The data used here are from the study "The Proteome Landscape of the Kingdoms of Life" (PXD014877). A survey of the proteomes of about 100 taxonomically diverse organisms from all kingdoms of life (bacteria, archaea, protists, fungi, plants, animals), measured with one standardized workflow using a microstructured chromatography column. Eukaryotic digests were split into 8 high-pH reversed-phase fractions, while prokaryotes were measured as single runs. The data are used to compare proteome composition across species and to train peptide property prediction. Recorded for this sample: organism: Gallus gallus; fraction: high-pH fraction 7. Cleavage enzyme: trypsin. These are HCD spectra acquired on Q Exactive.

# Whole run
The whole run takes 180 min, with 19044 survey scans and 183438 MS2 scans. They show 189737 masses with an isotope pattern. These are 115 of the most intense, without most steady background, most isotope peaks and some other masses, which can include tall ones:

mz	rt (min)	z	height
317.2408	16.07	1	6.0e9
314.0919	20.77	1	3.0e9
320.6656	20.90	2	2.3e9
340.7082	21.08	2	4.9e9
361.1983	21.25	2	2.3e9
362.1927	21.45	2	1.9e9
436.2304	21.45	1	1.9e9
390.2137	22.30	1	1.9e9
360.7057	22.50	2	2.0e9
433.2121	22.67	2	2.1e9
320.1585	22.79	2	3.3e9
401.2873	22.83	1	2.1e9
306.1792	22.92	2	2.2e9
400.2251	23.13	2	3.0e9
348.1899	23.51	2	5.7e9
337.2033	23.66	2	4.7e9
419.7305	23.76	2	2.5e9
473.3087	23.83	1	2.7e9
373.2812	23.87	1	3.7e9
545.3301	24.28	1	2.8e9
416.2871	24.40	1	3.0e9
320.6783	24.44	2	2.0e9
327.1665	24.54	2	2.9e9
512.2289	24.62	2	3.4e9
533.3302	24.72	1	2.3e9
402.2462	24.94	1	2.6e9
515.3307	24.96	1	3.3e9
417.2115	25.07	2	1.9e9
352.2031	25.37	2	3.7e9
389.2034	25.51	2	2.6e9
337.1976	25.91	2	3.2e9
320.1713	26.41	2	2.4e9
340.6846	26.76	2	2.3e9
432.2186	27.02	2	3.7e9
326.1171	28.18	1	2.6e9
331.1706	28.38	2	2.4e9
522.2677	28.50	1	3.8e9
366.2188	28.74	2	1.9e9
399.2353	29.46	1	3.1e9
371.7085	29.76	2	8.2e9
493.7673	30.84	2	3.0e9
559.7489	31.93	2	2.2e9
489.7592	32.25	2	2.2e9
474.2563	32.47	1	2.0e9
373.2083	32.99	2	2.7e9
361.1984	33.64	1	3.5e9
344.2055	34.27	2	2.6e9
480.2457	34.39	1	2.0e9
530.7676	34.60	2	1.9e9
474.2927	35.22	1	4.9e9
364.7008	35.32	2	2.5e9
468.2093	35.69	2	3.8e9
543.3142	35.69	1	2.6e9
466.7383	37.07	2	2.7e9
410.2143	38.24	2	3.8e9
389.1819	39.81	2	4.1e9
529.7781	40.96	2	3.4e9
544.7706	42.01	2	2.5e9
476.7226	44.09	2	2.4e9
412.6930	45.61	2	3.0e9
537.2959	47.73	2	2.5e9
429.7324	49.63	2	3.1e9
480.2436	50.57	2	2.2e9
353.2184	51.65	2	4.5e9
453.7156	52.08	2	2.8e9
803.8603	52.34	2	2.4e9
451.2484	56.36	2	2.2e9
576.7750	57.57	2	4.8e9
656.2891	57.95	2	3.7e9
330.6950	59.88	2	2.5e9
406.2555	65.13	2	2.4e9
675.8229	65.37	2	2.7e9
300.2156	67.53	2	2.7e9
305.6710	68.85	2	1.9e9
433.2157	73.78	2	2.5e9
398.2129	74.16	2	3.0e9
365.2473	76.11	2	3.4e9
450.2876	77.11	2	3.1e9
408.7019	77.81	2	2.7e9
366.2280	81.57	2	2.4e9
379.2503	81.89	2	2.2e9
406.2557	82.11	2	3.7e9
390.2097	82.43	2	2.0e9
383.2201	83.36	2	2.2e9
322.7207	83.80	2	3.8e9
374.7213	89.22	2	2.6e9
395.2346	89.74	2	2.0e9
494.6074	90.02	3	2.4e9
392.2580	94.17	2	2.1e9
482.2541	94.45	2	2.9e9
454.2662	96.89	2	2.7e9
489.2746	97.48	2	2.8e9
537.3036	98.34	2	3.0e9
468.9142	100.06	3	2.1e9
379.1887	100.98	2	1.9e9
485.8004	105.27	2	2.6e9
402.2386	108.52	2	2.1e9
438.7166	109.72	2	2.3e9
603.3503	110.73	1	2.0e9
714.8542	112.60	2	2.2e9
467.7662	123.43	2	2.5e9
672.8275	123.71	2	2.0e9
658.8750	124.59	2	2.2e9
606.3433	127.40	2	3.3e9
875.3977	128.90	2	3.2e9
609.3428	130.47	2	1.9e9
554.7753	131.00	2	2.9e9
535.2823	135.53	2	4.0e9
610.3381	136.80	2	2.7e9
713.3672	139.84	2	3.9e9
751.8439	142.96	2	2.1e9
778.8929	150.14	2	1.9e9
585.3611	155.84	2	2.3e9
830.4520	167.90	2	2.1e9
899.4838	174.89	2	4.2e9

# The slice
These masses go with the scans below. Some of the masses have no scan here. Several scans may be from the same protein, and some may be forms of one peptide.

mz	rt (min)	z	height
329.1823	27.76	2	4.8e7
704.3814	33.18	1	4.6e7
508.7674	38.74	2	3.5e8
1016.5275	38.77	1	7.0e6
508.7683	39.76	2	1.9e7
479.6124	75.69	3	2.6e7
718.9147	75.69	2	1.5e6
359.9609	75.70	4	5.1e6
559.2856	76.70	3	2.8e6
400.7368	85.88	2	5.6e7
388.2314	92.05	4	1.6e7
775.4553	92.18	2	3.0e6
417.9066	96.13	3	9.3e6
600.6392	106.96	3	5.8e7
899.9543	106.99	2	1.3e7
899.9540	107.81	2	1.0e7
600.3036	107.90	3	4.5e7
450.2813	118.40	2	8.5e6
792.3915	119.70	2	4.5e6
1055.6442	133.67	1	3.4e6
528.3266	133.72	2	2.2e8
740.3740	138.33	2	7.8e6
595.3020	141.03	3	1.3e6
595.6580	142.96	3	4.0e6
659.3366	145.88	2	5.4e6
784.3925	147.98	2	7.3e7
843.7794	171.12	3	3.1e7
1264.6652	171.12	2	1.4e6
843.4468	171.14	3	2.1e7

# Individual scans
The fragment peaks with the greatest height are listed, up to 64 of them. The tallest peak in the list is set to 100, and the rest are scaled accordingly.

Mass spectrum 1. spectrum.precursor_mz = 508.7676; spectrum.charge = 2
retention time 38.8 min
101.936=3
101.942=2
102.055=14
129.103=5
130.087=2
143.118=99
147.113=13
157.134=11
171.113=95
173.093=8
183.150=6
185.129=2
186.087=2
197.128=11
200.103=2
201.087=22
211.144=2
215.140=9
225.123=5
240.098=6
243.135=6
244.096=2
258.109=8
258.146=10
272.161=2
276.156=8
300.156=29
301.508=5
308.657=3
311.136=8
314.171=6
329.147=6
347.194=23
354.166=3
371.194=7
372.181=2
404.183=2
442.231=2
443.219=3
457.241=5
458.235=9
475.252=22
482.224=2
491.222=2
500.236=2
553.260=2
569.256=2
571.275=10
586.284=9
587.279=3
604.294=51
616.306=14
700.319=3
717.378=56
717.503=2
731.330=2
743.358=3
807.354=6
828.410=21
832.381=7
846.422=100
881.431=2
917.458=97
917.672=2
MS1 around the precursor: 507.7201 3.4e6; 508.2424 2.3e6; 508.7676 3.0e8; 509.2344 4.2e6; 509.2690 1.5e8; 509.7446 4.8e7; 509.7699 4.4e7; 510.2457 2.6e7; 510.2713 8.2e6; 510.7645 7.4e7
Marked peaks: [(147.11, "y1 +K"), (276.16, "y2 +E"), (347.19, "y3 +A"), (475.25, "y4 +Q"), (604.29, "y5 +E"), (717.38, "y6 +I"), (846.42, "y7 +E"), (917.46, "y8 +A"), (171.11, "b2 +VA"), (300.16, "b3 +E"), (129.10, "y1-H2O"), (130.09, "y1-NH3"), (258.15, "y2-H2O"), (457.24, "y4-H2O"), (586.28, "y5-H2O"), (828.41, "y7-H2O"), (143.12, "a2"), (272.16, "a3"), (173.09, "internal AE-CO"), (200.10, "internal QA"), (201.09, "internal AE"), (215.14, "internal EI-CO"), (225.12, "internal EI-H2O"), (240.10, "internal EQ-H2O"), (243.14, "internal EI"), (258.11, "internal EQ"), (311.14, "internal EQA-H2O"), (314.17, "internal AEI"), (329.15, "internal EQA"), (371.19, "internal IEQ"), (442.23, "internal IEQA"), (500.24, "internal EIEQ"), (102.06, "imm(E)")]
Potential peptides: {"VAEIEQAEK": 0.99}

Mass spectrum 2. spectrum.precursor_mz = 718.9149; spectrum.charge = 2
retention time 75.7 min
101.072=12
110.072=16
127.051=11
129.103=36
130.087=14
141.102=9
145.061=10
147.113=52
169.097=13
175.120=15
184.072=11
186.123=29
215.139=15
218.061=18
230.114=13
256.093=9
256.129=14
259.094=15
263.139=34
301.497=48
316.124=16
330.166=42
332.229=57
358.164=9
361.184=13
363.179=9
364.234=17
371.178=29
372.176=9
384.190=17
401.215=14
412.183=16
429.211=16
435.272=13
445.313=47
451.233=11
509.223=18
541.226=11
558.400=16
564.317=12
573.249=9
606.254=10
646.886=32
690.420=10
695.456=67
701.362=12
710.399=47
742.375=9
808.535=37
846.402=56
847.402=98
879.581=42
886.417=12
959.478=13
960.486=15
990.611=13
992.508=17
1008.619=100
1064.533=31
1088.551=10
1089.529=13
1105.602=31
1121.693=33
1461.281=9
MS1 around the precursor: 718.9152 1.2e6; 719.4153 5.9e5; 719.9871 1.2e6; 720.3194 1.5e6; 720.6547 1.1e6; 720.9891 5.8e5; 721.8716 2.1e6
Marked peaks: [(147.11, "y1 +K"), (332.23, "y2 +K[Carbamidomethyl]"), (445.31, "y3 +I"), (558.40, "y4 +I"), (695.46, "y5 +H"), (808.54, "y6 +I"), (879.58, "y7 +A"), (1008.62, "y8 +E"), (1121.69, "y9 +L"), (646.89, "y11^2+ +GN"), (145.06, "b2 +GS"), (316.12, "b4 +GN"), (429.21, "b5 +L"), (742.38, "b8 +EAI"), (992.51, "b10 +HI"), (1105.60, "b11 +I"), (129.10, "y1-H2O"), (130.09, "y1-NH3"), (990.61, "y8-H2O"), (127.05, "b2-H2O"), (184.07, "b3-H2O"), (412.18, "b5-NH3"), (541.23, "b6-NH3"), (401.22, "a5"), (710.40, "precursor-NH3^2+"), (364.23, "internal IHI"), (435.27, "internal AIHI"), (451.23, "internal EAIH"), (110.07, "imm(H)")]
Potential peptides: {"GSGNLEAIHIIK[Carbamidomethyl]K": 0.65, "GSGNLEAIHLIK[Carbamidomethyl]K": 0.25}
I/L variants: identical fragment masses.

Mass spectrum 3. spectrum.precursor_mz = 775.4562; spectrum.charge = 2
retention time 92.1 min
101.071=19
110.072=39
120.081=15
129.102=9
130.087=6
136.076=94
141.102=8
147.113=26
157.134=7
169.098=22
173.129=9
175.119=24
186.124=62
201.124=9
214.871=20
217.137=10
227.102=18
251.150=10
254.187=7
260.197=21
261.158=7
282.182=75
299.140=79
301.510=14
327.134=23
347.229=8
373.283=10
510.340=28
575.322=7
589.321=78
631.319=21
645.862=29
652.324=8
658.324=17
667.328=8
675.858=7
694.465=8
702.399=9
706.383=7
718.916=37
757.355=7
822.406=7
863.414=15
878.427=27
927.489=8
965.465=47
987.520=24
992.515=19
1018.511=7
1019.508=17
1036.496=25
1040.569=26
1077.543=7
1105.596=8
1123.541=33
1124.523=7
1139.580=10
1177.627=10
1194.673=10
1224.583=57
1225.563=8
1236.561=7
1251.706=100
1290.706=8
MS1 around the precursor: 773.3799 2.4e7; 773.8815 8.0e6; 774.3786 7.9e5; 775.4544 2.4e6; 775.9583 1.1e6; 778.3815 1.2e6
Marked peaks: [(147.11, "y1 +K"), (260.20, "y2 +I"), (373.28, "y3 +I"), (510.34, "y4 +H"), (694.47, "y6 +AI"), (1194.67, "y11"), (1251.71, "y12 +G"), (718.92, "y13^2+ +K[Carbamidomethyl]"), (927.49, "b9"), (1040.57, "b10 +I"), (1177.63, "b11 +H"), (589.32, "b11^2+"), (1290.71, "b12 +I"), (645.86, "b12^2+"), (702.40, "b13^2+ +I"), (129.10, "y1-H2O"), (130.09, "y1-NH3"), (282.18, "b2-NH3"), (110.07, "imm(H)")]
Potential peptides: {"LK[Carbamidomethyl]GSGNLEAIHIIK": 0.75, "anything else": 0.25}

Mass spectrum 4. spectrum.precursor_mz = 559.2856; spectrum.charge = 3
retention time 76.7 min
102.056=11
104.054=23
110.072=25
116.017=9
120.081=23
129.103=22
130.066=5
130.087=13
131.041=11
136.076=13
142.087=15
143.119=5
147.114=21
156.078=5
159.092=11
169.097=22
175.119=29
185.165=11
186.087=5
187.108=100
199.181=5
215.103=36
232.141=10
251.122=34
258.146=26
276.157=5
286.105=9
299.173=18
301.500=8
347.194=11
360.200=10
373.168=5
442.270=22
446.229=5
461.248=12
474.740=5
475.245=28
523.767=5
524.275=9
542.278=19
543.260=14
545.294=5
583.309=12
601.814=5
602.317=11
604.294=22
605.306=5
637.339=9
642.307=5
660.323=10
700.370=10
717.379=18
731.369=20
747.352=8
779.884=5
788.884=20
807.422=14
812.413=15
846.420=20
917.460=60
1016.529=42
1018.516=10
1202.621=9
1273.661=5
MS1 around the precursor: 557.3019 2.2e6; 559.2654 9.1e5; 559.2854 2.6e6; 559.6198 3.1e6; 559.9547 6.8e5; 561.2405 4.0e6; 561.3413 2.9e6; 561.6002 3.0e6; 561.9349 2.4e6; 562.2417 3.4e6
Relative to scan 1, the neutral mass is about 659.31 Da heavier. The peaks in common include that scan's y1, y2, y3, y4, y5, y6, y7 and y8.
Marked peaks: [(147.11, "y1 +K"), (276.16, "y2 +E"), (347.19, "y3 +A"), (475.25, "y4 +Q"), (604.29, "y5 +E"), (717.38, "y6 +I"), (846.42, "y7 +E"), (917.46, "y8 +A"), (1016.53, "y9 +V"), (1202.62, "y10 +K[Carboxymethyl]"), (601.81, "y10^2+"), (1273.66, "y11 +A"), (637.34, "y11^2+"), (731.37, "y13^2+ +ST"), (788.88, "y14^2+ +D"), (215.10, "b2 +VD"), (660.32, "b6"), (129.10, "y1-H2O"), (130.09, "y1-NH3"), (258.15, "y2-H2O"), (130.07, "y2-NH3^2+"), (779.88, "y14-H2O^2+"), (642.31, "b6-H2O"), (812.41, "b8-H2O"), (187.11, "a2"), (446.23, "internal STAK[Carboxymethyl]"), (102.06, "imm(E)")]
Potential peptides: {"VDSTAK[Carboxymethyl]VAEIEQAEK": 0.75, "anything else": 0.25}

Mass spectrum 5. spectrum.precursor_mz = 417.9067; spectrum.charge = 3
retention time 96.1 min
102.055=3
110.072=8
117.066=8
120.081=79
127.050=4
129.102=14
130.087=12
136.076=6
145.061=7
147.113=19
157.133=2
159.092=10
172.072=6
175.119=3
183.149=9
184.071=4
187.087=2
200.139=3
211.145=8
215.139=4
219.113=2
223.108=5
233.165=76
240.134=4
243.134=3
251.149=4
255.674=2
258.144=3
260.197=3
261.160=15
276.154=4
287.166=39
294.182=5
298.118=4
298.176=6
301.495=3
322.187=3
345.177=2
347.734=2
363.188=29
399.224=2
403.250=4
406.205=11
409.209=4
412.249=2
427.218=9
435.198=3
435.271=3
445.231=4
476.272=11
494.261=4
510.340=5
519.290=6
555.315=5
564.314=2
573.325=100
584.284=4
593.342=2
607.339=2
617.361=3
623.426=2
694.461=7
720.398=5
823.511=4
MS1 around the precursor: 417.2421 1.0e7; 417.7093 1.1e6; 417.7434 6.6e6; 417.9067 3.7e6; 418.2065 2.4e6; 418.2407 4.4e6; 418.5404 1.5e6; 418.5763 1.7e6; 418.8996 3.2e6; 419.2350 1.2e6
Marked peaks: [(147.11, "y1 +K"), (260.20, "y2 +I"), (510.34, "y4 +HI"), (255.67, "y4^2+"), (623.43, "y5 +I"), (694.46, "y6 +A"), (347.73, "y6^2+"), (823.51, "y7 +E"), (145.06, "b2 +GS"), (129.10, "y1-H2O"), (130.09, "y1-NH3"), (403.25, "y7-H2O^2+"), (127.05, "b2-H2O"), (184.07, "b3-H2O"), (298.12, "b4-H2O"), (117.07, "a2"), (102.06, "imm(E)"), (110.07, "imm(H)")]
Potential peptides: {"GSGNLEAIHIIK": 0.75, "GSGNLEAIHLIK": 0.25}
I/L variants: identical fragment masses.

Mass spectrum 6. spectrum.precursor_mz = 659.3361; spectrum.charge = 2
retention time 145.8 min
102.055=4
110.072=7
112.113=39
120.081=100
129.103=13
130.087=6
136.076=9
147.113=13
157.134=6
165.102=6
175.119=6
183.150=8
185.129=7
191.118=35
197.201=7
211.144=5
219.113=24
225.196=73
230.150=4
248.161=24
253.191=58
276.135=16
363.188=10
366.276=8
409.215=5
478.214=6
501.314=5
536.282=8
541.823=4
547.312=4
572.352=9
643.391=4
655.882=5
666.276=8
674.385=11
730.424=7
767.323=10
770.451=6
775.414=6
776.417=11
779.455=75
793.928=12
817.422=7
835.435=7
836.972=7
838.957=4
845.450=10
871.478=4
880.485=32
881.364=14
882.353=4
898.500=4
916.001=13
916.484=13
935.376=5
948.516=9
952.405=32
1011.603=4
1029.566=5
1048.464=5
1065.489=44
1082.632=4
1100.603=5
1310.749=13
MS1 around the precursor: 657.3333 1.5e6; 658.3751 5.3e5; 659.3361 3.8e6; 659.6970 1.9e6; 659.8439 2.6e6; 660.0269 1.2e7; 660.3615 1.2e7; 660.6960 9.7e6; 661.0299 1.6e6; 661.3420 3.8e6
Marked peaks: [(147.11, "y1 +K"), (363.19, "y3 +TD"), (478.21, "y4 +D"), (666.28, "y6 +GM"), (767.32, "y7 +T"), (881.36, "y8 +N"), (952.41, "y9 +A"), (1065.49, "y10 +I"), (253.19, "b2 +[Delta:H(2)C(2)]-IL"), (366.28, "b3 +I"), (129.10, "y1-H2O"), (130.09, "y1-NH3"), (935.38, "y9-NH3"), (1048.46, "y10-NH3"), (112.11, "a1"), (225.20, "a2")]
Potential peptides: {"[Delta:H(2)C(2)]-ILIANTGMDTDK": 0.75, "anything else": 0.25}

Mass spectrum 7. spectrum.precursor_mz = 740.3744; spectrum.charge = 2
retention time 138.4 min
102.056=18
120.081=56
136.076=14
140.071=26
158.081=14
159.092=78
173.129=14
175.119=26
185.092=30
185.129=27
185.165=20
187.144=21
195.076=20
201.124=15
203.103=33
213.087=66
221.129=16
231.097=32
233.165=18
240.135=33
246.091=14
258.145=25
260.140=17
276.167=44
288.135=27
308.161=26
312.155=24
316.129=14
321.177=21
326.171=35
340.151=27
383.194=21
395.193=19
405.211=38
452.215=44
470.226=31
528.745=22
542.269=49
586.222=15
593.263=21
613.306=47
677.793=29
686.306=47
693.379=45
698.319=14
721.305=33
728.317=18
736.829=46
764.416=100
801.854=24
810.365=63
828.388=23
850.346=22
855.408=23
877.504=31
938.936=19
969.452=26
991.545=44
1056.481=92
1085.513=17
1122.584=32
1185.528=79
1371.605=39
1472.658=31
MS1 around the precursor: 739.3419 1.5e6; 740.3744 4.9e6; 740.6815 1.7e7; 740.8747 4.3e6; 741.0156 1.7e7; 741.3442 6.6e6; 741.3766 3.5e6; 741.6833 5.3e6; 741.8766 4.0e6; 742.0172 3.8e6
Marked peaks: [(321.18, "y3 +SSK"), (693.38, "y7"), (764.42, "y8 +A"), (877.50, "y9 +I"), (991.55, "y10 +N"), (1122.58, "y11 +M"), (340.15, "b3-H2O"), (586.22, "b5-NH3"), (698.32, "b6-H2O"), (102.06, "a1")]
Potential peptides: {"EDLMNIAGTTLSSK": 0.90}

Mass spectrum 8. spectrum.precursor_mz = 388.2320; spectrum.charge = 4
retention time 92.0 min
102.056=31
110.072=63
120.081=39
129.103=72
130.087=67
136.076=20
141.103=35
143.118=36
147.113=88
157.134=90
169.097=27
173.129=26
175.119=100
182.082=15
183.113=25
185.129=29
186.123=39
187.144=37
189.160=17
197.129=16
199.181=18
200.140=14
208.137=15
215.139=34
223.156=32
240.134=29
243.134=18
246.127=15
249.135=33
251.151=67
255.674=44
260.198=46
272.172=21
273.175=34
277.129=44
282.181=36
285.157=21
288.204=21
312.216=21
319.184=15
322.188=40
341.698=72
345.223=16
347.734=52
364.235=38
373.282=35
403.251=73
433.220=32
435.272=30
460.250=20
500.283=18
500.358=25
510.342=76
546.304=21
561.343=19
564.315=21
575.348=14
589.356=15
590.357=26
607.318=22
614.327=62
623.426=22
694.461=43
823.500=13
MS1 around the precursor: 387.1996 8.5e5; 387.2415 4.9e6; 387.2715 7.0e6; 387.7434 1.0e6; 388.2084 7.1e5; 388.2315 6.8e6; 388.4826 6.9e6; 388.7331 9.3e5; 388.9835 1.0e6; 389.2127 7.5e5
Marked peaks: [(147.11, "y1 +K"), (260.20, "y2 +I"), (373.28, "y3 +I"), (187.14, "y3^2+"), (510.34, "y4 +H"), (255.67, "y4^2+"), (623.43, "y5 +I"), (312.22, "y5^2+"), (694.46, "y6 +A"), (347.73, "y6^2+"), (823.50, "y7 +E"), (500.28, "b5"), (614.33, "b6 +N"), (129.10, "y1-H2O"), (130.09, "y1-NH3"), (403.25, "y7-H2O^2+"), (282.18, "b2-NH3"), (141.10, "b2-H2O^2+"), (285.16, "internal GNL"), (322.19, "internal AIH"), (364.24, "internal IHI"), (435.27, "internal AIHI"), (102.06, "imm(E)"), (110.07, "imm(H)")]
Potential peptides: {"LK[Carbamidomethyl]GSGNLEAIHIIK": 0.45, "[Carbamidomethyl]-LKGSGNLEAIHIIK": 0.25, "anything else": 0.30}
The doubt is over which residue is modified.

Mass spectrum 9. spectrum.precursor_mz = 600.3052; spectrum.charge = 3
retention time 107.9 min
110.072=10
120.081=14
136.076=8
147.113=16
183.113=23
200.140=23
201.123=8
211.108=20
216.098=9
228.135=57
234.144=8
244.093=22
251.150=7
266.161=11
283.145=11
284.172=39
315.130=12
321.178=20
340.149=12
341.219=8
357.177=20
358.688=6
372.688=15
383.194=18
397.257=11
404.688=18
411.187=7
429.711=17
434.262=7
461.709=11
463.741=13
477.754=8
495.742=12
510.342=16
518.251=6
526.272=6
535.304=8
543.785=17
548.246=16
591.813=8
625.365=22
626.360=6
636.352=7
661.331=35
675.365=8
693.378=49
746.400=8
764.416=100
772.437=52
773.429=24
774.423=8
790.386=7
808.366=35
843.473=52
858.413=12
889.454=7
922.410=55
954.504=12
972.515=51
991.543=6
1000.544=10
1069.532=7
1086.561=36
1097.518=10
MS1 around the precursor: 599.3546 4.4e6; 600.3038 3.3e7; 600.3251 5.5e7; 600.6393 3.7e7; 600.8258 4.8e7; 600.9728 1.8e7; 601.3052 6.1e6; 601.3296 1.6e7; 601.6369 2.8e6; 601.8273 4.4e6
Compared with scan 7, this peptide measures about 319.16 Da heavier. Shared peaks include that scan's y3, y7, y8 and y10.
Marked peaks: [(147.11, "y1 +K"), (234.14, "y2 +S"), (321.18, "y3 +S"), (434.26, "y4 +L"), (535.30, "y5 +T"), (636.35, "y6 +T"), (693.38, "y7 +G"), (764.42, "y8 +A"), (991.54, "y10 +NI"), (548.25, "b4"), (661.33, "b5 +L"), (808.37, "b6 +M[Oxidation]"), (404.69, "b6^2+"), (922.41, "b7 +N"), (461.71, "b7^2+"), (518.25, "b8^2+ +I"), (675.37, "y7-H2O"), (746.40, "y8-H2O"), (858.41, "b7-CH4SO"), (120.08, "imm(F)")]
Potential peptides: {"FREDLM[Oxidation]NIAGTTLSSK": 0.99}

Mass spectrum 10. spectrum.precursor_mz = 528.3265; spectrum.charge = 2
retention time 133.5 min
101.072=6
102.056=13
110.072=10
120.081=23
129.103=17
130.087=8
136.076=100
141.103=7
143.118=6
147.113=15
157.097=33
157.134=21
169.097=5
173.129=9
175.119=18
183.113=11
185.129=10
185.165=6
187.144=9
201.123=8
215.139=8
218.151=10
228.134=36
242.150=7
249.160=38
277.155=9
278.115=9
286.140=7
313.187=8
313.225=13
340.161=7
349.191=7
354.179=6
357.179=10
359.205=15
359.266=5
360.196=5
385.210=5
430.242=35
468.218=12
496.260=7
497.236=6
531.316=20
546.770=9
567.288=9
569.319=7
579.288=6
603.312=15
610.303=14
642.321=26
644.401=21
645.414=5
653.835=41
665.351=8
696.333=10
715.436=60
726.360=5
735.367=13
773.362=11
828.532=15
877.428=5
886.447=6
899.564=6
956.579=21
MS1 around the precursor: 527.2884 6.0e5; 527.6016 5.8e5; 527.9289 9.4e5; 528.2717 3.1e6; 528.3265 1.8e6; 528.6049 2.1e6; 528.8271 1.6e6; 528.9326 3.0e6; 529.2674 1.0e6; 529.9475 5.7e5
Marked peaks: [(147.11, "y1 +K"), (359.27, "y3 +LV"), (531.32, "y5 +GD"), (644.40, "y6 +I"), (715.44, "y7 +A"), (899.56, "y9 +AI"), (956.58, "y10 +G"), (157.10, "b2 +VG"), (228.13, "b3 +A"), (130.09, "y1-NH3"), (129.10, "a2"), (242.15, "internal GAI"), (286.14, "internal IGD"), (313.19, "internal GAIA"), (357.18, "internal AIGD"), (385.21, "internal GDLV")]
Potential peptides: {"VGAIAIGDLVK": 0.99}

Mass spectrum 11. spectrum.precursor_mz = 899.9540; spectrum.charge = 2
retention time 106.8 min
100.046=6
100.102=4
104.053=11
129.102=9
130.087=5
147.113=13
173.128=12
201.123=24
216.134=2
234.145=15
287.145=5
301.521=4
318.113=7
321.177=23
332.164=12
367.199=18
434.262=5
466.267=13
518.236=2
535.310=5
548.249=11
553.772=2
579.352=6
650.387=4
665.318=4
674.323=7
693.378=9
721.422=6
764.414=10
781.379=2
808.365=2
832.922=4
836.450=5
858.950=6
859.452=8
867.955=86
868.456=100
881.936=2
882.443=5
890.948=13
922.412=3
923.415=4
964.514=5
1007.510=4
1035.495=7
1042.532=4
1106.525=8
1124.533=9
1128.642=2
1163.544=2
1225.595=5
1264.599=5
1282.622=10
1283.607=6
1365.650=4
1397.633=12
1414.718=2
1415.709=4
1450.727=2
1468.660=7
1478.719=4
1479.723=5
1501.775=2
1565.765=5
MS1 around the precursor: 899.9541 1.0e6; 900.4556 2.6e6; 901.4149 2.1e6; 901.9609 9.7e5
Same neutral mass as scan 9, in a different charge state. Recurring here: scan 9's b7, y1, y2, y3, y4, y5, y7 and y8.
Marked peaks: [(147.11, "y1 +K"), (234.15, "y2 +S"), (321.18, "y3 +S"), (434.26, "y4 +L"), (535.31, "y5 +T"), (693.38, "y7 +GT"), (764.41, "y8 +A"), (548.25, "b4"), (808.37, "b6 +LM[Oxidation]"), (922.41, "b7 +N"), (1035.50, "b8 +I"), (1106.53, "b9 +A"), (553.77, "b9^2+"), (1163.54, "b10 +G"), (1264.60, "b11 +T"), (1365.65, "b12 +T"), (1478.72, "b13 +L"), (1565.77, "b14 +S"), (129.10, "y1-H2O"), (130.09, "y1-NH3"), (216.13, "y2-H2O"), (1042.53, "b9-CH4SO"), (674.32, "b12-H2O^2+"), (1501.78, "b14-CH4SO"), (867.96, "precursor-CH4SO^2+"), (890.95, "precursor-H2O^2+"), (104.05, "imm(M)"), (868.46, "precursor-CH4SO^2+ M+1"), (923.42, "b7 M+1"), (1479.72, "b13 M+1")]
Potential peptides: {"FREDLM[Oxidation]NIAGTTLSSK": 0.99}

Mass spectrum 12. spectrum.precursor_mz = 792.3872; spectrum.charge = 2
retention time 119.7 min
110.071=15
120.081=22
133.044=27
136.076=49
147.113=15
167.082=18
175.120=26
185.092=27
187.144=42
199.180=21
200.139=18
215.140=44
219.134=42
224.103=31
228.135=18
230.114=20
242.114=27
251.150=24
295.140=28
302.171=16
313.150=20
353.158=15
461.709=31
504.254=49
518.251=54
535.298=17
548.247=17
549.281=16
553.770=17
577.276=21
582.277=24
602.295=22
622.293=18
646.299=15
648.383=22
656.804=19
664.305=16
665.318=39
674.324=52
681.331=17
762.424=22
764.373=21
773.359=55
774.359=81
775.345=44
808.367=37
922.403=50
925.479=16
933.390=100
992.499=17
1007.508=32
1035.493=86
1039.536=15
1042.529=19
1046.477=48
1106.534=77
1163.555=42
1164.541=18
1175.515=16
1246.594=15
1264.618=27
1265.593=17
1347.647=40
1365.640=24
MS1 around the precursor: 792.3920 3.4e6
Against scan 11, this peptide measures about 215.13 Da lighter. The peaks in common include that scan's b4, b6, b7, b8, b9, b9^2+, b10 and b12. Moved by the same mass: scan 11's y4 to 219.13 (y2 here).
Marked peaks: [(219.13, "y2 +LS"), (548.25, "b4"), (808.37, "b6 +LM[Oxidation]"), (922.40, "b7 +N"), (461.71, "b7^2+"), (1035.49, "b8 +I"), (518.25, "b8^2+"), (1106.53, "b9 +A"), (553.77, "b9^2+"), (1163.56, "b10 +G"), (582.28, "b10^2+"), (1365.64, "b12 +TT"), (302.17, "y3-H2O"), (1042.53, "b9-CH4SO"), (1246.59, "b11-H2O"), (1347.65, "b12-H2O"), (674.32, "b12-H2O^2+"), (230.11, "internal AGT"), (120.08, "imm(F)")]
Potential peptides: {"FREDLM[Oxidation]NIAGTTLS": 0.99}

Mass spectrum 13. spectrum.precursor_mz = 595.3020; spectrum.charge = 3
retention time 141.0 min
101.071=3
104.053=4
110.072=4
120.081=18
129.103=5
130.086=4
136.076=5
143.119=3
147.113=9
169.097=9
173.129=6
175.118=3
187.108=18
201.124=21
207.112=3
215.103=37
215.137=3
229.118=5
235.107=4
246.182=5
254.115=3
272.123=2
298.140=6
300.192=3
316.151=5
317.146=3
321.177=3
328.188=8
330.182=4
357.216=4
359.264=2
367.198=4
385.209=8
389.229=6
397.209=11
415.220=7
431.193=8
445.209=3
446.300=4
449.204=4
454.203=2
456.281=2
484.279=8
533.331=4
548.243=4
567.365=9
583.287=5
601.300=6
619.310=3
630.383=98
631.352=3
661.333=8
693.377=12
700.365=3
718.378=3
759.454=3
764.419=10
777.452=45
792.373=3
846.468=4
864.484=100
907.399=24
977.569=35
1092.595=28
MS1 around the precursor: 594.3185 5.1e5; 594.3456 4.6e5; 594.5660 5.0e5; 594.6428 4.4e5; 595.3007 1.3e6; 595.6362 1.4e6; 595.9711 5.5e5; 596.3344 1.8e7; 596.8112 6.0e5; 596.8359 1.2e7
Relative to scan 11, the neutral mass is about 15.01 Da lighter. The peaks in common include scan 11's b4, y1, y3, y7 and y8. Moved by the same mass: that scan's b7 to 907.40.
Marked peaks: [(147.11, "y1 +K"), (321.18, "y3 +SS"), (693.38, "y7"), (764.42, "y8 +A"), (548.24, "b4"), (661.33, "b5 +L"), (792.37, "b6 +M"), (907.40, "b7 +N[Deamidated]"), (454.20, "b7^2+"), (129.10, "y1-H2O"), (130.09, "y1-NH3"), (104.05, "imm(M)"), (120.08, "imm(F)")]
Potential peptides: {"FREDLMN[Deamidated]IAGTTLSSK": 0.90}

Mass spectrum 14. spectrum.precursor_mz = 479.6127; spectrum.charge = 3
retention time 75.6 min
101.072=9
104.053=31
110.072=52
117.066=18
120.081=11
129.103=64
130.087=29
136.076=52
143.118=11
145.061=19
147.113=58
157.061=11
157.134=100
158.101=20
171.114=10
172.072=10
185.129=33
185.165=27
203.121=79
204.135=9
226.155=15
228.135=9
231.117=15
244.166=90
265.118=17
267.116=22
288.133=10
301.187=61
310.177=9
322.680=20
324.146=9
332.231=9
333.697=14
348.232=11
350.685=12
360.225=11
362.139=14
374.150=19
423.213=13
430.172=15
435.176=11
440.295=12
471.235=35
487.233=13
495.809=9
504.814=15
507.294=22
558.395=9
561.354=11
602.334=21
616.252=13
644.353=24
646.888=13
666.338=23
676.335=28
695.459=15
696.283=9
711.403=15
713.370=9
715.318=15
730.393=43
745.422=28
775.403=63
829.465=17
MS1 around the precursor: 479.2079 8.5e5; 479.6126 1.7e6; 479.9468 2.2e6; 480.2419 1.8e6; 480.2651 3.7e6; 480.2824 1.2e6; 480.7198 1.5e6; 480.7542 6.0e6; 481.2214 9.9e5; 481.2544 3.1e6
Marked peaks: [(147.11, "y1 +K"), (332.23, "y2 +K[Carbamidomethyl]"), (558.40, "y4 +II"), (695.46, "y5 +H"), (348.23, "y5^2+"), (440.30, "y7^2+ +AI"), (504.81, "y8^2+ +E"), (561.35, "y9^2+ +L"), (646.89, "y11^2+ +GN"), (145.06, "b2 +GS"), (129.10, "y1-H2O"), (130.09, "y1-NH3"), (495.81, "y8-H2O^2+"), (117.07, "a2"), (110.07, "imm(H)")]
Potential peptides: {"GSGNLEAIHIIK[Carbamidomethyl]K": 0.55, "GSGNLEAIHLIK[Carbamidomethyl]K": 0.20, "anything else": 0.25}
I/L variants: identical fragment masses.

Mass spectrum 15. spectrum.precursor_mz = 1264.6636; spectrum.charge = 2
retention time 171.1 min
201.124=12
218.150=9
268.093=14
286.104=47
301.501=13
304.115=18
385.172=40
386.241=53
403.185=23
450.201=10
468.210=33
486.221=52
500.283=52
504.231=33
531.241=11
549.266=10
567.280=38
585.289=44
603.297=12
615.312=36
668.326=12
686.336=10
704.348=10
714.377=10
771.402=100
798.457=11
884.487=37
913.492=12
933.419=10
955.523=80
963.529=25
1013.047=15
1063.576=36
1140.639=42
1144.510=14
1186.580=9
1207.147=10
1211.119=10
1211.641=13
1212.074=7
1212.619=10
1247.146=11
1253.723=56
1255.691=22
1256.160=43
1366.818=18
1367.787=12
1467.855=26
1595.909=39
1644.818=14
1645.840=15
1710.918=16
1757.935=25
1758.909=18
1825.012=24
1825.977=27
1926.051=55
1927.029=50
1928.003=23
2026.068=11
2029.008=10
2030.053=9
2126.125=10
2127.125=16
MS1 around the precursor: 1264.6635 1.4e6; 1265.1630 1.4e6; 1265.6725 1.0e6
Marked peaks: [(218.15, "y2 +AK"), (386.24, "y4 +PA"), (500.28, "y5 +N"), (615.31, "y6 +D"), (714.38, "y7 +V"), (771.40, "y8 +G"), (884.49, "y9 +I"), (955.52, "y10 +A"), (1140.64, "y11 +K[Carbamidomethyl]"), (1253.72, "y12 +L"), (1366.82, "y13 +I"), (1467.86, "y14 +T"), (1595.91, "y16 +GA"), (798.46, "y16^2+"), (1710.92, "y17 +D"), (1825.01, "y18 +N"), (1926.05, "y19 +T"), (963.53, "y19^2+"), (1013.05, "y20^2+ +V"), (2126.13, "y21 +T"), (1063.58, "y21^2+"), (1207.15, "y24^2+ +STV"), (304.12, "b3 +DST"), (403.19, "b4 +V"), (504.23, "b5 +T"), (603.30, "b6 +V"), (704.35, "b7 +T"), (933.42, "b9 +ND"), (1644.82, "b16"), (1757.94, "b17 +I"), (201.12, "y2-NH3"), (286.10, "b3-H2O"), (385.17, "b4-H2O"), (486.22, "b5-H2O"), (585.29, "b6-H2O"), (686.34, "b7-H2O"), (1144.51, "b12-H2O"), (1256.16, "precursor-NH3^2+"), (2127.13, "y21 M+1")]
Potential peptides: {"DSTVTVTNDGATILK[Carbamidomethyl]AIGVDNPAAK": 0.90}

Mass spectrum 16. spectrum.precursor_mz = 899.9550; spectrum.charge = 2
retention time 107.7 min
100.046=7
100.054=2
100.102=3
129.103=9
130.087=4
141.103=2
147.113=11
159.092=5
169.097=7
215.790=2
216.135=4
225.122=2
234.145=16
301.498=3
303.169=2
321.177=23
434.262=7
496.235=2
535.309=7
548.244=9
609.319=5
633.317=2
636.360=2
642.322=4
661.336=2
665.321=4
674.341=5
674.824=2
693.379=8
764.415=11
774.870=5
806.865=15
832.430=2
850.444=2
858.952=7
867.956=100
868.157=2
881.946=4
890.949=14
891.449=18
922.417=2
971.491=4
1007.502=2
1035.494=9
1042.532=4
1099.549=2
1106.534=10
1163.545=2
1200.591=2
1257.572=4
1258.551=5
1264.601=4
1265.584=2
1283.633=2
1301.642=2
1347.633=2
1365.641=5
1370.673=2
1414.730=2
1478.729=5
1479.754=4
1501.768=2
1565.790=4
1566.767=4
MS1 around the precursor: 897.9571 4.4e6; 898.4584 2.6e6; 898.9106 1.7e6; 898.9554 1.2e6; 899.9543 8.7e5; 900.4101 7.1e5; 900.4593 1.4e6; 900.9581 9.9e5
The same neutral mass as scan 9, at another charge and at about the same time. Shared peaks include that scan's y1, y2, y3, y4, y5, y6, y7 and y8.
Marked peaks: [(147.11, "y1 +K"), (234.15, "y2 +S"), (321.18, "y3 +S"), (434.26, "y4 +L"), (535.31, "y5 +T"), (636.36, "y6 +T"), (693.38, "y7 +G"), (764.42, "y8 +A"), (548.24, "b4"), (661.34, "b5 +L"), (922.42, "b7 +M[Oxidation]N"), (1035.49, "b8 +I"), (1106.53, "b9 +A"), (1163.55, "b10 +G"), (1264.60, "b11 +T"), (1365.64, "b12 +T"), (1478.73, "b13 +L"), (129.10, "y1-H2O"), (130.09, "y1-NH3"), (216.14, "y2-H2O"), (303.17, "y3-H2O"), (971.49, "b8-CH4SO"), (1042.53, "b9-CH4SO"), (1099.55, "b10-CH4SO"), (1301.64, "b12-CH4SO"), (1347.63, "b12-H2O"), (1414.73, "b13-CH4SO"), (1501.77, "b14-CH4SO"), (774.87, "b14-NH3^2+"), (1007.50, "a8"), (867.96, "precursor-CH4SO^2+"), (890.95, "precursor-H2O^2+"), (891.45, "precursor-NH3^2+")]
Potential peptides: {"FREDLM[Oxidation]NIAGTTLSSK": 0.99}

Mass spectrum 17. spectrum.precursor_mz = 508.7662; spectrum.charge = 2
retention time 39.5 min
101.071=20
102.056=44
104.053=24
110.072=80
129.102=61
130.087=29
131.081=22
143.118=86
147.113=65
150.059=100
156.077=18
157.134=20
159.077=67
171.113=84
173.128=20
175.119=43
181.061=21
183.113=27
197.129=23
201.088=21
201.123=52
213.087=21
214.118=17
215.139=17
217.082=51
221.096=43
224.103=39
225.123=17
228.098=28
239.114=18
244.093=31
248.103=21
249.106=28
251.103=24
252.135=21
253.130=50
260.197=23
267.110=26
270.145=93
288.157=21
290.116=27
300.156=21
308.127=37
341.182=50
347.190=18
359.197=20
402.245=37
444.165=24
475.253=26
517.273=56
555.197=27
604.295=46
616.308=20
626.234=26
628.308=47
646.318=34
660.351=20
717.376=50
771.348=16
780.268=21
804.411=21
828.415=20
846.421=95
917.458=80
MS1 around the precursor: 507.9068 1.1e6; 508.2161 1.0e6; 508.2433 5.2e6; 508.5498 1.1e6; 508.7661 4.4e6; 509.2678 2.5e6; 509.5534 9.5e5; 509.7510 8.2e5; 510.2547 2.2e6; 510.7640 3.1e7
Same precursor as scan 1. The peaks in common include scan 1's b3, y1, y3, y4, y5, y6, y7 and y8.
Marked peaks: [(147.11, "y1 +K"), (347.19, "y3 +AE"), (475.25, "y4 +Q"), (604.30, "y5 +E"), (717.38, "y6 +I"), (359.20, "y6^2+"), (846.42, "y7 +E"), (917.46, "y8 +A"), (171.11, "b2 +VA"), (300.16, "b3 +E"), (129.10, "y1-H2O"), (130.09, "y1-NH3"), (828.42, "y7-H2O"), (143.12, "a2"), (101.07, "imm(Q)"), (102.06, "imm(E)")]
Potential peptides: {"VAEIEQAEK": 0.99}

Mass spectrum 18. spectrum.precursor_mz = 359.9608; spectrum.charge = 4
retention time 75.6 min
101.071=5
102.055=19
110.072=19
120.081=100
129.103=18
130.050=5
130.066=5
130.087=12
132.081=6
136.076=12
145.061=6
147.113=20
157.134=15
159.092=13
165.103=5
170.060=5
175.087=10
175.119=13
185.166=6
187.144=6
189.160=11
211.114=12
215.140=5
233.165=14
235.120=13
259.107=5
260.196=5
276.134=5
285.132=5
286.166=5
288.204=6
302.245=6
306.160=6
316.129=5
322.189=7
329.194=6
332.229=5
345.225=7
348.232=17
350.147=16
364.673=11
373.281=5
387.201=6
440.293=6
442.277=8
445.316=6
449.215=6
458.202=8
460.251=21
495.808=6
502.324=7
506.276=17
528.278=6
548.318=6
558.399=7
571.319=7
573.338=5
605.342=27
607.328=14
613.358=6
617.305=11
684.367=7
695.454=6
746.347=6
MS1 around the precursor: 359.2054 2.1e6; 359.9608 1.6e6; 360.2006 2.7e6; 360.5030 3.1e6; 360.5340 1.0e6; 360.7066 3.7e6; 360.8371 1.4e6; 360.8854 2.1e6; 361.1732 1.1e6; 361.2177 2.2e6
Marked peaks: [(147.11, "y1 +K"), (332.23, "y2 +K[Carbamidomethyl]"), (445.32, "y3 +I"), (558.40, "y4 +I"), (695.45, "y5 +H"), (348.23, "y5^2+"), (440.29, "y7^2+ +AI"), (145.06, "b2 +GS"), (316.13, "b4 +GN"), (129.10, "y1-H2O"), (130.09, "y1-NH3"), (495.81, "y8-H2O^2+"), (102.06, "imm(E)"), (110.07, "imm(H)")]
Potential peptides: {"GSGNLEAIHIIK[Carbamidomethyl]K": 0.65, "GSGNLEAIHLIK[Carbamidomethyl]K": 0.25}
I/L variants: identical fragment masses.

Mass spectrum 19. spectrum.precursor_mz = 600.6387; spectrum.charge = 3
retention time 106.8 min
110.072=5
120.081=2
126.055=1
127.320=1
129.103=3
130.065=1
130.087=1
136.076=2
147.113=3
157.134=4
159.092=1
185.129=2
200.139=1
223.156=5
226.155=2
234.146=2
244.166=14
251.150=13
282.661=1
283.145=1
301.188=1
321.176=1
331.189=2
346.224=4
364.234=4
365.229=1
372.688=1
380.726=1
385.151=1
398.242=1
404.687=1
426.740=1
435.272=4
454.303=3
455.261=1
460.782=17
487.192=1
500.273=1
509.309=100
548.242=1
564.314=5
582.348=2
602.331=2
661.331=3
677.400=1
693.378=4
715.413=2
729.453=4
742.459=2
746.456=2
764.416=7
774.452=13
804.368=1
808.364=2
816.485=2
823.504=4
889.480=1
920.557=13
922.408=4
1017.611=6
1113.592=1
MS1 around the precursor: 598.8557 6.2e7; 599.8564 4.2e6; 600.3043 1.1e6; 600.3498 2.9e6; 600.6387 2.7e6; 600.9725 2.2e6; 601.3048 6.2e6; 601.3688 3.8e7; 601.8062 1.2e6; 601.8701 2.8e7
Marked peaks: [(147.11, "y1 +K"), (234.15, "y2 +S"), (321.18, "y3 +S"), (693.38, "y7"), (764.42, "y8 +A"), (548.24, "b4"), (661.33, "b5 +L"), (808.36, "b6 +M[Oxidation]"), (404.69, "b6^2+"), (922.41, "b7 +N"), (129.10, "y1-H2O"), (130.09, "y1-NH3"), (120.08, "imm(F)")]
Potential peptides: {"FREDLM[Oxidation]NIAGTTLSSK with an M+1 precursor": 0.90}

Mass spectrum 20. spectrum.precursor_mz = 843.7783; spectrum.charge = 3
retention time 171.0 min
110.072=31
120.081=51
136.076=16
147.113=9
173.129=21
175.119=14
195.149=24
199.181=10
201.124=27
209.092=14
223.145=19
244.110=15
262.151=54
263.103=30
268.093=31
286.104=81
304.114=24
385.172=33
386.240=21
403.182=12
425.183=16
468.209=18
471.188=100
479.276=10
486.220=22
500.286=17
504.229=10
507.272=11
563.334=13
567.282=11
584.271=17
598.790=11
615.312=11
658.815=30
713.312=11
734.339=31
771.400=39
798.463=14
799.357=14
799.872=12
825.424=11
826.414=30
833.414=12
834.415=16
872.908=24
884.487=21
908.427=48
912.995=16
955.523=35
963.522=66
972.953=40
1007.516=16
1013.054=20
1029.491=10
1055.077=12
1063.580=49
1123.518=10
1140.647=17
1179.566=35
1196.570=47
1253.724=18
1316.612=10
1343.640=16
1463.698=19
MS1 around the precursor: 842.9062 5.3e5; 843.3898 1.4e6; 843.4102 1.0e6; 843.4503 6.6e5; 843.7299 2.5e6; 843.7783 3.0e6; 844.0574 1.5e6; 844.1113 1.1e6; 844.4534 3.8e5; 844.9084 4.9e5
Marked peaks: [(147.11, "y1 +K"), (386.24, "y4 +PAA"), (500.29, "y5 +N"), (615.31, "y6 +D"), (771.40, "y8 +GV"), (884.49, "y9 +I"), (955.52, "y10 +A"), (304.11, "b3 +DST"), (403.18, "b4 +V"), (504.23, "b5 +T"), (201.12, "y2-NH3"), (1055.08, "y21-H2O^2+"), (286.10, "b3-H2O"), (385.17, "b4-H2O"), (486.22, "b5-H2O")]
Potential peptides: {"DSTVTVTNDGATILK[Carboxymethyl]AIGVDNPAAK": 0.35, "anything else": 0.65}

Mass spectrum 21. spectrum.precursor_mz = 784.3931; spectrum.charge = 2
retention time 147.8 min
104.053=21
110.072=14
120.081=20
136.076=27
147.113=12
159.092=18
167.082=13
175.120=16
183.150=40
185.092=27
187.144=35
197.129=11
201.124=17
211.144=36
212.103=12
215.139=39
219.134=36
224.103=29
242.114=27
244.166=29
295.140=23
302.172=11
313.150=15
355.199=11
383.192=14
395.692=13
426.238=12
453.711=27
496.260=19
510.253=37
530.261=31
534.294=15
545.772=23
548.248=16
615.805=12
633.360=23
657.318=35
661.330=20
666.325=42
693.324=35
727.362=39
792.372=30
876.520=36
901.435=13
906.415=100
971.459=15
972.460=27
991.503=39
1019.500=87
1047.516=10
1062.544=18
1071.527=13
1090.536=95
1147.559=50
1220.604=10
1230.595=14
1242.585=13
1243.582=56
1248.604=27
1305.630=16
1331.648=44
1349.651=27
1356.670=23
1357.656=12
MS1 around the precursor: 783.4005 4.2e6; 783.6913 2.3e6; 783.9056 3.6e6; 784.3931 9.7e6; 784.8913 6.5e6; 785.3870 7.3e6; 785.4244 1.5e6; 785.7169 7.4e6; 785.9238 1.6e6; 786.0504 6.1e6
Relative to scan 12, this peptide measures about 15.99 Da lighter. Recurring here: scan 12's b4 and y2. Moved by the same mass, divided by the ion's charge: scan 12's b6 to 792.37, b7 to 906.42, b7^2+ to 453.71, b8 to 1019.50, b8^2+ to 510.25.
Marked peaks: [(219.13, "y2 +LS"), (548.25, "b4"), (661.33, "b5 +L"), (792.37, "b6 +M"), (906.42, "b7 +N"), (453.71, "b7^2+"), (1019.50, "b8 +I"), (510.25, "b8^2+"), (1090.54, "b9 +A"), (545.77, "b9^2+"), (1147.56, "b10 +G"), (1248.60, "b11 +T"), (1349.65, "b12 +T"), (201.12, "y2-H2O"), (302.17, "y3-H2O"), (1230.60, "b11-H2O"), (615.81, "b11-H2O^2+"), (1331.65, "b12-H2O"), (666.33, "b12-H2O^2+"), (991.50, "a8"), (1062.54, "a9"), (1220.60, "a11"), (187.14, "internal TL-CO"), (197.13, "internal TL-H2O"), (215.14, "internal TL"), (104.05, "imm(M)"), (120.08, "imm(F)")]
Potential peptides: {"FREDLMNIAGTTLS": 0.99}

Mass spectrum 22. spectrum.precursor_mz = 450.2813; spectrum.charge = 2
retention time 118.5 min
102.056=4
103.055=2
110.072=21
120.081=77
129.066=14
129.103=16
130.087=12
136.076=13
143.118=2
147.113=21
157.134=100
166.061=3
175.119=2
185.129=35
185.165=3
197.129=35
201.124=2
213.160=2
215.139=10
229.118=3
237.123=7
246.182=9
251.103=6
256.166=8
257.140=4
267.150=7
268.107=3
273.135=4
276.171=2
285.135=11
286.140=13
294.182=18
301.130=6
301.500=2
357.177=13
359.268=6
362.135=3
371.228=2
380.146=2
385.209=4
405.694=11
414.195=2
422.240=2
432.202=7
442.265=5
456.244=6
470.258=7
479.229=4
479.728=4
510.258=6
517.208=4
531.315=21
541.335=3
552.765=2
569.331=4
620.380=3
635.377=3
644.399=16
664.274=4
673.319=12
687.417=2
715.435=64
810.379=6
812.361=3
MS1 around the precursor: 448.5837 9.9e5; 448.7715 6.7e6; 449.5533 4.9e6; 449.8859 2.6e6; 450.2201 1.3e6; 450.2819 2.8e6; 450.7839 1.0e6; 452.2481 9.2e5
Against scan 10, the neutral mass is about 156.09 Da lighter. Shared peaks include scan 10's y1, y3, y5, y6 and y7.
Marked peaks: [(147.11, "y1 +K"), (246.18, "y2 +V"), (359.27, "y3 +L"), (531.32, "y5 +GD"), (644.40, "y6 +I"), (715.44, "y7 +A"), (185.13, "b2 +AI"), (256.17, "b3 +A"), (129.10, "y1-H2O"), (130.09, "y1-NH3"), (157.13, "a2"), (185.17, "internal LV-CO"), (201.12, "internal DL-CO"), (213.16, "internal LV"), (229.12, "internal DL"), (286.14, "internal IGD"), (357.18, "internal AIGD"), (385.21, "internal GDLV")]
Potential peptides: {"AIAIGDLVK": 0.99}

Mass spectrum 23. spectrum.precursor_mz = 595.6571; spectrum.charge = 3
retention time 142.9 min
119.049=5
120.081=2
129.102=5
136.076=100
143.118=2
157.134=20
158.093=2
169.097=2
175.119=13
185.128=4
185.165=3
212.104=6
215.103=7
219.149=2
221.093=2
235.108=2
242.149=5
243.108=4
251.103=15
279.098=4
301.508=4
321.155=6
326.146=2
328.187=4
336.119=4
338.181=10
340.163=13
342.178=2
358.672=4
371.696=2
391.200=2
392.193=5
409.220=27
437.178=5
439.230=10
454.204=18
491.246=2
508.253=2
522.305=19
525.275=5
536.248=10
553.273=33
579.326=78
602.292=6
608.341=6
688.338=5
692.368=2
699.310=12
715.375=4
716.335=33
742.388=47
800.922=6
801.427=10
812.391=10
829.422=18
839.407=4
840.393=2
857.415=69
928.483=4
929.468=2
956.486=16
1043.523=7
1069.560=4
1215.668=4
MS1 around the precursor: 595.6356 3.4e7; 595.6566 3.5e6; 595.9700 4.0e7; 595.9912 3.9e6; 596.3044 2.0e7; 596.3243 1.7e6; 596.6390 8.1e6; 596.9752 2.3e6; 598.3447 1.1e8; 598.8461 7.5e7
Marked peaks: [(692.37, "y6"), (1215.67, "y11"), (608.34, "y11^2+"), (800.92, "y15^2+"), (185.13, "b2 +AI"), (242.15, "b3 +G"), (129.10, "y1-H2O"), (157.13, "a2"), (801.43, "y15^2+ M+1")]
Potential peptides: {"AIGVDNPAAK[Carbamidomethyl]VLVDMSK": 0.30, "anything else": 0.70}

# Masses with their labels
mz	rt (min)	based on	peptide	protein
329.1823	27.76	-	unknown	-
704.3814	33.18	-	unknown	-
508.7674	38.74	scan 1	VAEIEQAEK	CCT2
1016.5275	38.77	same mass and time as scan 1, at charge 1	VAEIEQAEK	CCT2
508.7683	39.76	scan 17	VAEIEQAEK	CCT2
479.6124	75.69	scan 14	GSGNLEAIHIIK[Carbamidomethyl]K (uncertain)	CCT2, if the peptide is right
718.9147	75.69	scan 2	GSGNLEAIHIIK[Carbamidomethyl]K (I or L uncertain)	CCT2
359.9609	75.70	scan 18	GSGNLEAIHIIK[Carbamidomethyl]K (I or L uncertain)	CCT2
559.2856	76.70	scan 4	VDSTAK[Carboxymethyl]VAEIEQAEK (uncertain)	CCT2, if the peptide is right
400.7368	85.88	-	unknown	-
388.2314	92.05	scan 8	LK[Carbamidomethyl]GSGNLEAIHIIK (only a guess)	CCT2, if the peptide is right
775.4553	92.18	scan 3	LK[Carbamidomethyl]GSGNLEAIHIIK (uncertain)	CCT2, if the peptide is right
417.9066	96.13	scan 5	GSGNLEAIHIIK (I or L uncertain)	CCT2
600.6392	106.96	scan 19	FREDLM[Oxidation]NIAGTTLSSK with an M+1 precursor	CCT2
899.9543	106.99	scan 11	FREDLM[Oxidation]NIAGTTLSSK	CCT2
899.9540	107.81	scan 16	FREDLM[Oxidation]NIAGTTLSSK	CCT2
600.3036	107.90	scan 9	FREDLM[Oxidation]NIAGTTLSSK	CCT2
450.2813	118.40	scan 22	AIAIGDLVK	CCT2 (or a close relative)
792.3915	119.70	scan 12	FREDLM[Oxidation]NIAGTTLS	CCT2
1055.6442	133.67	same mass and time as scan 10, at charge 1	VGAIAIGDLVK	CCT2
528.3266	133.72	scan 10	VGAIAIGDLVK	CCT2
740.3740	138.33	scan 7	EDLMNIAGTTLSSK	CCT2
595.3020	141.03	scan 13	FREDLMN[Deamidated]IAGTTLSSK	CCT2
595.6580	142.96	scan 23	AIGVDNPAAK[Carbamidomethyl]VLVDMSK (only a guess)	CCT2, if the peptide is right
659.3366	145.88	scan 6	[Delta:H(2)C(2)]-ILIANTGMDTDK (uncertain)	CCT2, if the peptide is right
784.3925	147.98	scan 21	FREDLMNIAGTTLS	CCT2
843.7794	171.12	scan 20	DSTVTVTNDGATILK[Carboxymethyl]AIGVDNPAAK (only a guess)	CCT2, if the peptide is right
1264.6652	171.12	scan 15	DSTVTVTNDGATILK[Carbamidomethyl]AIGVDNPAAK	CCT2
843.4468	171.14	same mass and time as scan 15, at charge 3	DSTVTVTNDGATILK[Carbamidomethyl]AIGVDNPAAK	CCT2

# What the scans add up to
- Scans 1, 2, 5, 7, 9, 10, 11, 12, 13, 15, 16, 17, 18, 19, 21 and 22: 9 peptides of T-complex protein 1 subunit beta (CCT2, A0A8V0YCP2). These scans cover residues 42-52, 70-94, 167-182, 204-216 and 276-284 of its 547 residues. 1 of the peptides could also come from a close relative. Scans 3, 4, 6, 8, 14, 20 and 23 may belong here too.